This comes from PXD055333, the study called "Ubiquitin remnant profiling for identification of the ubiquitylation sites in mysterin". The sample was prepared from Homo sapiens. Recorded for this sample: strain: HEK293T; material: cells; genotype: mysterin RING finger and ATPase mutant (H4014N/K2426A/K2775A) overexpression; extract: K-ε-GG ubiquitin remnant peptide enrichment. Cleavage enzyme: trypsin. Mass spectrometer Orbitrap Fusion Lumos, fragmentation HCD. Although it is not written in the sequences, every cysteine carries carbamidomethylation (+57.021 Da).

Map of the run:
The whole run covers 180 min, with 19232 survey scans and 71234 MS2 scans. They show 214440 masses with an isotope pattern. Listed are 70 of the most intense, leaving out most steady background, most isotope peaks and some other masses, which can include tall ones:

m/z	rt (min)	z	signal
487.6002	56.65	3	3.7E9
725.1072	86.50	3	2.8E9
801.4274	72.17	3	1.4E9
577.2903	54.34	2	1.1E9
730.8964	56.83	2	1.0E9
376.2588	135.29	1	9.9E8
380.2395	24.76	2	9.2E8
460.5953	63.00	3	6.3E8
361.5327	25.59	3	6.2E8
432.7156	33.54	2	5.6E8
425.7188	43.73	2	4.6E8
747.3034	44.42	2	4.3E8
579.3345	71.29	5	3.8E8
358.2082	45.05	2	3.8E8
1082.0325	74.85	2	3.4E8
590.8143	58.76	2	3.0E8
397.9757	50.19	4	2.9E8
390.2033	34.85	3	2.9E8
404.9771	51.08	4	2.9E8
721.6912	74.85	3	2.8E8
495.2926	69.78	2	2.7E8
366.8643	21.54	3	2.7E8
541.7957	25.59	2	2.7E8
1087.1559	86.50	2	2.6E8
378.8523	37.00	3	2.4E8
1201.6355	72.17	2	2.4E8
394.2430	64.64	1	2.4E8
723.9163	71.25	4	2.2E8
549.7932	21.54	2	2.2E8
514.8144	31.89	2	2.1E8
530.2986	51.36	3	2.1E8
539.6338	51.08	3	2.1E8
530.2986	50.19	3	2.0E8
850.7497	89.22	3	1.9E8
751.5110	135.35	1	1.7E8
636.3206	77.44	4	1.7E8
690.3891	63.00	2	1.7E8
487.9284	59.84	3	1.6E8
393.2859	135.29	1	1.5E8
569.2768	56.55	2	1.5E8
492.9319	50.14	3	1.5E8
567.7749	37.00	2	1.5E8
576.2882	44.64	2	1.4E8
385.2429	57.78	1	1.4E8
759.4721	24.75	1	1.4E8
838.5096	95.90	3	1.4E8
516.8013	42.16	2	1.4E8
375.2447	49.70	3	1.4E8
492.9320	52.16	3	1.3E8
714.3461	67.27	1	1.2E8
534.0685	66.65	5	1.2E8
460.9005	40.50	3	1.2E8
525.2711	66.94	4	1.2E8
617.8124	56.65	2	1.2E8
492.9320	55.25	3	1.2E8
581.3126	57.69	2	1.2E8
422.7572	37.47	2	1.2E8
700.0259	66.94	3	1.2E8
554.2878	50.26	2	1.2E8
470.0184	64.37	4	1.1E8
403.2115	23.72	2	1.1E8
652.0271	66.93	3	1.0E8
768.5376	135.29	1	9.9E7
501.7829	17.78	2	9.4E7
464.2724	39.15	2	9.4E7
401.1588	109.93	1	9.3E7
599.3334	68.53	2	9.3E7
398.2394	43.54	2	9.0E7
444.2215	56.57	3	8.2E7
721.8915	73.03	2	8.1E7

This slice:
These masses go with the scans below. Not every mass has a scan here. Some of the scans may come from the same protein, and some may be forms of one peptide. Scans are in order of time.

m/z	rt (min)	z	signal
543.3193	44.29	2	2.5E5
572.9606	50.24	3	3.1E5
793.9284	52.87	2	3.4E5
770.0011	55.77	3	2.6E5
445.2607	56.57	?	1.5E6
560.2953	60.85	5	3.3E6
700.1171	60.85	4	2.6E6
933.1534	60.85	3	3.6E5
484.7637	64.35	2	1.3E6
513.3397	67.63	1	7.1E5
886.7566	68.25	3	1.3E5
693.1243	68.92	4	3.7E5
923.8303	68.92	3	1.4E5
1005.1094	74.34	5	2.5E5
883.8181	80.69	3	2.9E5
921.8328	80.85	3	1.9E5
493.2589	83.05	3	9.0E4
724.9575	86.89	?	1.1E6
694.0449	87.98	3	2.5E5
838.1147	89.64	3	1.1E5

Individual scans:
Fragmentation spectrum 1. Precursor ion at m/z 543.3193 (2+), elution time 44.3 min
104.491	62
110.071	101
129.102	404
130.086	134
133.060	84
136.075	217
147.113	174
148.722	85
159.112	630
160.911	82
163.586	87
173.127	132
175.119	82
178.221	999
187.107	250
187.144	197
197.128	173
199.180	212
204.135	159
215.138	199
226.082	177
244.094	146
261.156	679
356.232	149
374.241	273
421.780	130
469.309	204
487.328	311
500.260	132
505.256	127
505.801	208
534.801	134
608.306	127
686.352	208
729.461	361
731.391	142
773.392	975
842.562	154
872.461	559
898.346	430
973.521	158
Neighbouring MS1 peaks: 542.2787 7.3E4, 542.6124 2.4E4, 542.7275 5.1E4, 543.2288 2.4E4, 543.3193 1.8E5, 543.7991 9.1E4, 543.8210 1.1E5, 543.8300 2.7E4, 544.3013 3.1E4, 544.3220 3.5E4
Fragment matches: [(261.16, "y(3)"), (129.10, "y(1)-H2O"), (729.46, "y(6)"), (487.33, "y(5)"), (374.24, "y(4)"), (187.11, "y(2)-NH3"), (226.08, "b(2)-H2O"), (147.11, "y(1)"), (204.14, "y(2)"), (842.56, "y(7)"), (356.23, "y(4)-H2O"), (244.09, "b(2)"), (534.80, "p-NH3^2+"), (130.09, "y(1)-NH3"), (421.78, "y(7)^2+")]
Candidate peptides:
1. ENIK(gg)LIGGK: 99%

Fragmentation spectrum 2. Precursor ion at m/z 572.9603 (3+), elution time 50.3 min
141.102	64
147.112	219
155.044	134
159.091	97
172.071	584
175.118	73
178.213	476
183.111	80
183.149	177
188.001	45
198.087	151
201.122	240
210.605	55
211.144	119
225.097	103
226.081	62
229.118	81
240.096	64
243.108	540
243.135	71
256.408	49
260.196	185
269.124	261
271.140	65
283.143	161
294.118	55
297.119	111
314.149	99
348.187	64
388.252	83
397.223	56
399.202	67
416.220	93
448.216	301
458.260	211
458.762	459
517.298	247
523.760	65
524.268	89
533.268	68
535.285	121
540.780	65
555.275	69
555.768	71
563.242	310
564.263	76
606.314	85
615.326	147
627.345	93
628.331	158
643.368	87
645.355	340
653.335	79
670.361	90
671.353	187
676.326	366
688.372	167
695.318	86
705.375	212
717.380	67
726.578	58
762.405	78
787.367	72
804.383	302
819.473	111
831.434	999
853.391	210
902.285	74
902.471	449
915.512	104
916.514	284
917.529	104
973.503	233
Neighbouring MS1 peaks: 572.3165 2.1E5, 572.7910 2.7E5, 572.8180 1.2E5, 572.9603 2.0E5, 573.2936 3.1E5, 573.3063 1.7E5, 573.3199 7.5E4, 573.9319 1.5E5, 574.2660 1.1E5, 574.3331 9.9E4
Fragment matches: [(676.33, "y(6)"), (563.24, "y(5)"), (804.38, "y(7)"), (448.22, "y(4)"), (671.35, "b(6)"), (225.10, "b(2)"), (653.34, "b(6)-H2O"), (175.12, "y(1)"), (787.37, "y(7)-NH3"), (523.76, "y(8)^2+"), (294.12, "b(3)-H2O")]
Candidate peptides:
1. HSSLFVK(gg)QLDGSER: 99%

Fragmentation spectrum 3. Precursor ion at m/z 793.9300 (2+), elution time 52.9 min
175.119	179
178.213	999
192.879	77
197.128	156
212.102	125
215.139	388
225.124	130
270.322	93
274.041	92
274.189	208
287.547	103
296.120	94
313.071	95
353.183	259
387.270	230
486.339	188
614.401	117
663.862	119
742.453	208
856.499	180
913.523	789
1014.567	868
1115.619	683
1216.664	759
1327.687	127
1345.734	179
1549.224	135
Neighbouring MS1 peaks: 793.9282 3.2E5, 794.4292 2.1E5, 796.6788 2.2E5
Fragment matches: [(1014.57, "y(9)"), (913.52, "y(8)"), (1216.66, "y(11)"), (1115.62, "y(10)"), (215.14, "a(2)"), (353.18, "b(3)-H2O"), (387.27, "y(3)"), (274.19, "y(2)"), (742.45, "y(6)"), (486.34, "y(4)"), (856.50, "y(7)"), (175.12, "y(1)"), (225.12, "b(2)-H2O"), (1327.69, "y(12)-NH3"), (663.86, "y(12)-H2O^2+"), (614.40, "y(5)")]
Candidate peptides:
1. EIQTTTGNQQVLVR: 99%

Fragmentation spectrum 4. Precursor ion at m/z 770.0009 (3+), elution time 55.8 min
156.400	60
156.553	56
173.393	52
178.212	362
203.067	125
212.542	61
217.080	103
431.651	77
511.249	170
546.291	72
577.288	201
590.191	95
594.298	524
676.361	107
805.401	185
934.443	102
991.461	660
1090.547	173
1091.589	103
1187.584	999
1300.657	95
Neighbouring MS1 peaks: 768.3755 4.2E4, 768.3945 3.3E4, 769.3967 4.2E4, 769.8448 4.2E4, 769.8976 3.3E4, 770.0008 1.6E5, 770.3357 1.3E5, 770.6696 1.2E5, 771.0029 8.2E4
Fragment matches: [(1187.58, "y(9)"), (991.46, "y(7)"), (594.30, "y(9)^2+"), (577.29, "y(3)"), (805.40, "y(5)"), (203.07, "b(2)"), (676.36, "y(4)"), (217.08, "int. SE"), (934.44, "y(6)"), (1300.66, "y(10)")]
Candidate peptides:
1. SDSESEEEDLPVGEEVCK(gg)R: 99%

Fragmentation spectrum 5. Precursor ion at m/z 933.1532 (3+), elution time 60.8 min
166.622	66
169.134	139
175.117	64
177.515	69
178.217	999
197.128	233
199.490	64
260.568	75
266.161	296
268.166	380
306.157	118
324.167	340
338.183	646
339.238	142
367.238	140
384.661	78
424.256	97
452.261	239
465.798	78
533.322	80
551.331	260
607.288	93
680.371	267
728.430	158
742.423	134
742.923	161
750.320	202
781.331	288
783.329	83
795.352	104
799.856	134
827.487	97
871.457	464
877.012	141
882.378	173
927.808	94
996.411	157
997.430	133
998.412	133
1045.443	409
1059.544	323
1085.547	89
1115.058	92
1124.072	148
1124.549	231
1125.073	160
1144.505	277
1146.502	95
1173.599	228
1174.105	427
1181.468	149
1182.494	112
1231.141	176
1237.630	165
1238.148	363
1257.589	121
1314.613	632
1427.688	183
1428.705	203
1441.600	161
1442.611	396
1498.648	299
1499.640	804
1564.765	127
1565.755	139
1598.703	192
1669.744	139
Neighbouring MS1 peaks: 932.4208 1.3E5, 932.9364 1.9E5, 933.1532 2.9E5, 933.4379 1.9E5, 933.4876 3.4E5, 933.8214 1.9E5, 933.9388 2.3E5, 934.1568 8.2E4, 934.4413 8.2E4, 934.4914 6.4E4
Fragment matches: [(338.18, "y(2)"), (1314.61, "y(12)"), (1174.11, "y(20)^2+ 13C"), (1045.44, "y(9)"), (324.17, "b(3)"), (1059.54, "y(18)^2+"), (1144.51, "y(10)"), (680.37, "b(6)"), (551.33, "b(5)"), (452.26, "b(4)"), (1173.60, "y(20)^2+"), (1427.69, "y(13)"), (882.38, "y(8)"), (1237.63, "y(21)^2+"), (742.92, "b(12)^2+ 13C"), (1124.07, "y(19)^2+"), (877.01, "b(15)^2+"), (1565.76, "y(14) 13C"), (742.42, "b(12)^2+"), (1564.77, "y(14)"), (1257.59, "y(11)"), (306.16, "b(3)-H2O"), (795.35, "y(7)"), (827.49, "b(14)^2+"), (607.29, "y(5)"), (1115.06, "y(19)-H2O^2+"), (533.32, "b(5)-H2O"), (175.12, "y(1)")]
Candidate peptides:
1. SVHKVEPITK(gg)HIGLVYSGMGPDYR: 99%

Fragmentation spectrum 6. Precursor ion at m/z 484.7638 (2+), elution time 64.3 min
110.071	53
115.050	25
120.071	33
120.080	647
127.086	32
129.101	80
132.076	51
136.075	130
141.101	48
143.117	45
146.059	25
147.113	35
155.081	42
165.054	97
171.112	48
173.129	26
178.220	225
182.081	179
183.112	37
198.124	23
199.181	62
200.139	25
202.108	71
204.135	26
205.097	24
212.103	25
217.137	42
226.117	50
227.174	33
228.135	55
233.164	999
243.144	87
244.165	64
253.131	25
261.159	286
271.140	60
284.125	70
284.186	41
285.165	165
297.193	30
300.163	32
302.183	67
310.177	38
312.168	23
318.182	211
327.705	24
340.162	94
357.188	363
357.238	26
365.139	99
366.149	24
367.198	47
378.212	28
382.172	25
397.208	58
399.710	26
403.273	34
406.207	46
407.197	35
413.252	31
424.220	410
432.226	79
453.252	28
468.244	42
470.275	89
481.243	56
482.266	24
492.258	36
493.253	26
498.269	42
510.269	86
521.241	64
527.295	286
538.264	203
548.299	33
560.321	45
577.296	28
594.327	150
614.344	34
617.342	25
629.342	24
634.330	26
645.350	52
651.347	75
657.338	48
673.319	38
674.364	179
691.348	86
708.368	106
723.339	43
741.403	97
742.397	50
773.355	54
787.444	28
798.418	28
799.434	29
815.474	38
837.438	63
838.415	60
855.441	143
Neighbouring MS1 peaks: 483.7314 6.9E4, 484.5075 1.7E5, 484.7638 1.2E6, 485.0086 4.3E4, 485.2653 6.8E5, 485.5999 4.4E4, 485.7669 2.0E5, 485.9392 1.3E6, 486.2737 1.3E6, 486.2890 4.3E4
Fragment matches: [(233.16, "a(2)"), (120.08, "immonium F"), (424.22, "y(2)"), (357.19, "int. NK(gg)"), (261.16, "b(2)"), (527.30, "b(5)-H2O"), (318.18, "b(3)"), (538.26, "y(3)"), (182.08, "y(1)"), (855.44, "y(6)"), (136.08, "immonium Y"), (708.37, "y(5)"), (470.28, "int. INK(gg)"), (691.35, "y(5)-NH3"), (432.23, "int. FGIN"), (651.35, "y(4)"), (521.24, "y(3)-NH3"), (838.42, "y(6)-NH3"), (228.14, "int. IN"), (171.11, "int. GI"), (406.21, "y(2)-H2O"), (143.12, "int. GI-CO"), (407.20, "y(2)-NH3"), (413.25, "b(4)-H2O"), (787.44, "b(6)"), (634.33, "y(4)-NH3"), (200.14, "int. IN-CO"), (205.10, "int. FG")]
Candidate peptides:
1. IFGINK(gg)Y: 99%

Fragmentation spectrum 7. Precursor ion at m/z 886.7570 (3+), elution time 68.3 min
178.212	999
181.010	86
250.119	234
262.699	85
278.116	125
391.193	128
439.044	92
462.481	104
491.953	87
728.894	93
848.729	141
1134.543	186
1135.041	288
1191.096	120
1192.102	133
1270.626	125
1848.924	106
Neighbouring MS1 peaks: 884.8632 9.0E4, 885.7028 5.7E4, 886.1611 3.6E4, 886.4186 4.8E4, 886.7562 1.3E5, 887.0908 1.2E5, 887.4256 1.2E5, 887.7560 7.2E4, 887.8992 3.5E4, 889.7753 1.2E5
Fragment matches: [(1135.04, "y(18)^2+ 13C"), (250.12, "a(2)"), (1134.54, "y(18)^2+"), (391.19, "b(3)"), (278.12, "b(2)"), (1270.63, "y(10)"), (1191.10, "y(19)^2+")]
Candidate peptides:
1. NYIYEDAYDKLSPENEPDLK(gg)K: 45%
2. NYIYEDAYDKLSPENEPDLKK(gg): 10%
3. anything else: 45%
The site of the modification is ambiguous.

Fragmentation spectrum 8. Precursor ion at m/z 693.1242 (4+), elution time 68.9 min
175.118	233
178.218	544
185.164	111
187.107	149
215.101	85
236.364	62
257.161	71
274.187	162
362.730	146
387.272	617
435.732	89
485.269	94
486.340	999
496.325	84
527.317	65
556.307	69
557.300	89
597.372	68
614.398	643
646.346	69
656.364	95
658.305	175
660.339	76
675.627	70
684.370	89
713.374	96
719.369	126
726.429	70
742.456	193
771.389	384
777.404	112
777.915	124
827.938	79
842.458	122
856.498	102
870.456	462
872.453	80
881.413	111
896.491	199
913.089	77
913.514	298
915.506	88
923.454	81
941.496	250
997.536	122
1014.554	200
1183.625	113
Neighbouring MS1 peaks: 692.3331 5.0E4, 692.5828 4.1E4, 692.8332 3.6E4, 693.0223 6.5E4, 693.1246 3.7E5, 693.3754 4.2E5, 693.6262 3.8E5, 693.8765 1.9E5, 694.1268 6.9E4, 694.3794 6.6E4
Compared with scan 3, the neutral mass is about 1182.62 Da heavier. The peaks in common include scan 3's y(2), y(3), y(4), y(5), y(6), y(7), y(8) and y(9).
Fragment matches: [(486.34, "y(4)"), (614.40, "y(5)"), (387.27, "y(3)"), (870.46, "b(8)"), (771.39, "b(7)"), (913.51, "y(8)"), (941.50, "b(9)"), (175.12, "y(1)"), (1014.55, "y(9)"), (896.49, "y(8)-NH3"), (742.46, "y(6)"), (658.31, "b(6)"), (274.19, "y(2)"), (187.11, "a(2)"), (719.37, "b(19)^3+"), (997.54, "y(9)-NH3"), (842.46, "a(8)"), (1183.63, "b(10)"), (777.40, "b(13)^2+"), (856.50, "y(7)"), (713.37, "b(12)^2+"), (485.27, "int. K(gg)EI"), (435.73, "b(8)^2+"), (215.10, "b(2)"), (827.94, "b(14)^2+"), (257.16, "y(2)-NH3"), (556.31, "int. AK(gg)EI"), (597.37, "y(5)-NH3")]
Candidate peptides:
1. DVEKGELVAK(gg)EIQTTTGNQQVLVR: 99%

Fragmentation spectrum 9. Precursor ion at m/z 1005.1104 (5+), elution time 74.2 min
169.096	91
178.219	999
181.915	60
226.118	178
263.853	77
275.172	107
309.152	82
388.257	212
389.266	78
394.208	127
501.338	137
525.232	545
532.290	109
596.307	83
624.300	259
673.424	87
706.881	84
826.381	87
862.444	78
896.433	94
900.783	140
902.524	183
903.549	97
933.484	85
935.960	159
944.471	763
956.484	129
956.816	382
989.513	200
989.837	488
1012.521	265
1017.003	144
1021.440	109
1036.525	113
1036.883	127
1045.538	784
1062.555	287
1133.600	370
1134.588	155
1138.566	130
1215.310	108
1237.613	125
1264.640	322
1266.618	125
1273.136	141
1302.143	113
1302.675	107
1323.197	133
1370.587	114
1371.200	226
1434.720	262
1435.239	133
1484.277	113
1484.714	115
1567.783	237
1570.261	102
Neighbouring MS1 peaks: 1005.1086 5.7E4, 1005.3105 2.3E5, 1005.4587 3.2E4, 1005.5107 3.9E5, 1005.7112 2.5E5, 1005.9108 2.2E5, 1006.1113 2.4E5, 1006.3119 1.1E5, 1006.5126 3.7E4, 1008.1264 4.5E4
Fragment matches: -
Candidate peptides: none found

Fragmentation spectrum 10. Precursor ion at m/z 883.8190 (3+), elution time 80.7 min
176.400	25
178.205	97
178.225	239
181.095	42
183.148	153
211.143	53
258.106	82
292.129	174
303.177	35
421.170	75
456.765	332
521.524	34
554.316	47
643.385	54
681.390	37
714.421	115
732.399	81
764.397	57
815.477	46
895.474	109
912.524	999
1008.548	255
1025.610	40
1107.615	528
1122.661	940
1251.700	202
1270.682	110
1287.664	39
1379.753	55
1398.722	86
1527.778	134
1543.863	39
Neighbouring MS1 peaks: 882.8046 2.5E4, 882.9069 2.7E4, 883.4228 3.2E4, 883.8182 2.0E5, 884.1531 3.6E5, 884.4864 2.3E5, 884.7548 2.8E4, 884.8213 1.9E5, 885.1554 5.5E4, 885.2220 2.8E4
Fragment matches: [(912.52, "y(8)"), (1122.66, "y(10)"), (1107.62, "b(9)"), (456.77, "y(8)^2+"), (1008.55, "b(8)"), (1251.70, "y(11)"), (292.13, "int. QY"), (183.15, "int. PI-CO"), (1527.78, "b(12)"), (714.42, "y(6)"), (1270.68, "b(10)"), (895.47, "b(7)"), (1398.72, "b(11)"), (258.11, "int. QE"), (732.40, "b(6)"), (421.17, "int. YQE"), (764.40, "b(12)^2+"), (1379.75, "y(12)"), (643.39, "y(5)"), (211.14, "int. PI"), (554.32, "b(9)^2+"), (815.48, "y(7)"), (1025.61, "y(9)"), (681.39, "y(12)-H2O^2+"), (303.18, "y(2)")]
Candidate peptides:
1. KLAQQYYLVYQEPIPTAQLVQR: 99%

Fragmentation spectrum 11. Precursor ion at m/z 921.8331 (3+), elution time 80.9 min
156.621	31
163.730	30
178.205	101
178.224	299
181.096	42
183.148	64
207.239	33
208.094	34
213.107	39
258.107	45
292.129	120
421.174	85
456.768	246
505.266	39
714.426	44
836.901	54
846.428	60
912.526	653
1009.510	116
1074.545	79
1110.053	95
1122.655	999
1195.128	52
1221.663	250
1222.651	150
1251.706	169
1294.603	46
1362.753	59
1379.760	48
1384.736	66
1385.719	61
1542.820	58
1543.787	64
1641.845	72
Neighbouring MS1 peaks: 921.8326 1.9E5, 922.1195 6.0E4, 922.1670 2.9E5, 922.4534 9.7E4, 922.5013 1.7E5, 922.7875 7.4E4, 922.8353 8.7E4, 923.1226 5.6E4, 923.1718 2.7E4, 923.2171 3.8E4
Compared with scan 10, this peptide measures about 114.04 Da heavier. Recurring here: that scan's y(6), y(8), y(8)^2+, y(10), y(11) and y(12). Moved by the same mass: scan 10's b(7) to 1009.51, b(9) to 1221.66, b(10) to 1384.74, b(12) to 1641.85.
Fragment matches: [(1122.66, "y(10)"), (912.53, "y(8)"), (1221.66, "b(9)"), (456.77, "y(8)^2+"), (1251.71, "y(11)"), (1222.65, "b(20)-NH3^2+"), (292.13, "int. QY"), (1009.51, "b(7)"), (421.17, "int. YQE"), (1641.85, "b(12)"), (1384.74, "b(10)"), (1362.75, "y(12)-NH3"), (1542.82, "y(13)"), (1379.76, "y(12)"), (258.11, "int. QE"), (714.43, "y(6)"), (505.27, "b(7)^2+")]
Candidate peptides:
1. K(gg)LAQQYYLVYQEPIPTAQLVQR: 90%

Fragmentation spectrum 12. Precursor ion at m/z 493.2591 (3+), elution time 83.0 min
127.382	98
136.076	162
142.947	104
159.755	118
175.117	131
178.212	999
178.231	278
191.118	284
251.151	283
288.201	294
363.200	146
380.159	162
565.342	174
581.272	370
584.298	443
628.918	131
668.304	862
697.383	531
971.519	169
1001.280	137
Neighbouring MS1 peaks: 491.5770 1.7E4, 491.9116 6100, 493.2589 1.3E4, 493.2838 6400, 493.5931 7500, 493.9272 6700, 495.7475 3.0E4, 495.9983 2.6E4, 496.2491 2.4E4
Fragment matches: [(668.30, "y(6)"), (697.38, "b(5)"), (584.30, "b(4)"), (581.27, "y(5)"), (251.15, "b(2)"), (363.20, "y(3)"), (175.12, "y(1)")]
Candidate peptides:
1. HLWFLISSMSTR: 99%

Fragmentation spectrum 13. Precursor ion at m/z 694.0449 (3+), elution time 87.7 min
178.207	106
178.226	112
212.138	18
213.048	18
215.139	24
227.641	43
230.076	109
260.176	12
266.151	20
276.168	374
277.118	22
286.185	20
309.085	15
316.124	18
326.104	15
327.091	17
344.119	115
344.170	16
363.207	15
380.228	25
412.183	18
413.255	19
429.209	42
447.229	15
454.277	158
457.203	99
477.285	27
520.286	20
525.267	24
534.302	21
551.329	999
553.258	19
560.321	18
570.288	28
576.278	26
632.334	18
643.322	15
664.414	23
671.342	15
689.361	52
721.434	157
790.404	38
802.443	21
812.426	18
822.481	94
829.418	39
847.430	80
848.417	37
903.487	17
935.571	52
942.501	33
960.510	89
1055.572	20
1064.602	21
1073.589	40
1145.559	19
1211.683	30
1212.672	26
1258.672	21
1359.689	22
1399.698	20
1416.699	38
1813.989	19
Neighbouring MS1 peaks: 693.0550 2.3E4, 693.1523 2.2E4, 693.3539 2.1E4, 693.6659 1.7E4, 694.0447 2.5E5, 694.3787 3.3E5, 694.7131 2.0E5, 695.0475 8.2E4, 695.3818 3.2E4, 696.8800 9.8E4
Fragment matches: -
Candidate peptides: no confident match

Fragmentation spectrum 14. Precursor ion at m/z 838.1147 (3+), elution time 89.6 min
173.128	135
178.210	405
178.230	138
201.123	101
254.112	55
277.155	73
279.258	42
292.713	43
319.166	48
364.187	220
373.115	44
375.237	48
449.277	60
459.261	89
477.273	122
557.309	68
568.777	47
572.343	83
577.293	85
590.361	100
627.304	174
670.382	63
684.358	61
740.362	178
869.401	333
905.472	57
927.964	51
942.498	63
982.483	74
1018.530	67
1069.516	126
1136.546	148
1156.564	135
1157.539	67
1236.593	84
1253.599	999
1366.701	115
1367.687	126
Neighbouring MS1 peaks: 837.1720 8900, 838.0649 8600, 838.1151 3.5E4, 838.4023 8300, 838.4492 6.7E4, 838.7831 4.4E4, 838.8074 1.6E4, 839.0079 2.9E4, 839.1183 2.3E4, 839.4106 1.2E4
Fragment matches: [(1253.60, "y(11)"), (869.40, "y(7)"), (364.19, "b(3)"), (740.36, "y(6)"), (627.30, "y(11)^2+"), (173.13, "a(2)"), (1156.56, "y(10)"), (1069.52, "y(9)"), (477.27, "b(4)"), (1366.70, "y(12)"), (201.12, "b(2)"), (590.36, "b(5)"), (459.26, "b(4)-H2O"), (577.29, "y(5)"), (1236.59, "y(11)-NH3"), (572.34, "b(5)-H2O"), (982.48, "y(8)"), (277.16, "int. LY"), (1018.53, "y(17)^2+"), (670.38, "b(11)-NH3^2+"), (449.28, "a(4)"), (375.24, "y(3)")]
Candidate peptides:
1. SLYLLINSK(gg)LPSSIEYSDLSR: 99%

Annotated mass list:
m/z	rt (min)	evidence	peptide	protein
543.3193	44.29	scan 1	ENIK(gg)LIGGK	USP34
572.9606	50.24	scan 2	HSSLFVK(gg)QLDGSER	UBE3C
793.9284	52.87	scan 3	EIQTTTGNQQVLVR	RDH11
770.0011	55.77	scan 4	SDSESEEEDLPVGEEVCK(gg)R	IRS4
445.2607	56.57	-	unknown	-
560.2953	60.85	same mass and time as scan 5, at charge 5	SVHKVEPITK(gg)HIGLVYSGMGPDYR	PSMA2
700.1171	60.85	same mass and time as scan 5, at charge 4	SVHKVEPITK(gg)HIGLVYSGMGPDYR	PSMA2
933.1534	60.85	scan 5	SVHKVEPITK(gg)HIGLVYSGMGPDYR	PSMA2
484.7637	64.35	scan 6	IFGINK(gg)Y	ORMDL1 (or a close relative)
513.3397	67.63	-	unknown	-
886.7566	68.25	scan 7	NYIYEDAYDKLSPENEPDLK(gg)K (only a guess)	UBE3C, if the peptide is right
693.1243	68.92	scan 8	DVEKGELVAK(gg)EIQTTTGNQQVLVR	RDH11
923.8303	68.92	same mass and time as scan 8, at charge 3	DVEKGELVAK(gg)EIQTTTGNQQVLVR	RDH11
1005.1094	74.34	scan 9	unknown	-
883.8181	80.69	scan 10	KLAQQYYLVYQEPIPTAQLVQR	PSMA2
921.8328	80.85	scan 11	K(gg)LAQQYYLVYQEPIPTAQLVQR	PSMA2
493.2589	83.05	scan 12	HLWFLISSMSTR	UBE3C
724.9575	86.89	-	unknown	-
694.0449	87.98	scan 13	unknown	-
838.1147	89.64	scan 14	SLYLLINSK(gg)LPSSIEYSDLSR	UBE3C

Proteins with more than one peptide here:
- Scans 2, 12 and 14: 3 peptides of Ubiquitin-protein ligase E3C (UBE3C, Q15386). These scans cover residues 124-137, 210-230 and 458-469 of its 1083 residues. Scan 7 may belong here too.
- Scans 3 and 8: 2 peptides of Retinol dehydrogenase 11 (RDH11, Q8TC12). These scans cover residues 74-97 of its 318 residues.
- Scans 5, 10 and 11: 2 peptides of Proteasome subunit alpha type-2 (PSMA2, P25787). These scans cover residues 61-84 and 92-113 of its 234 residues.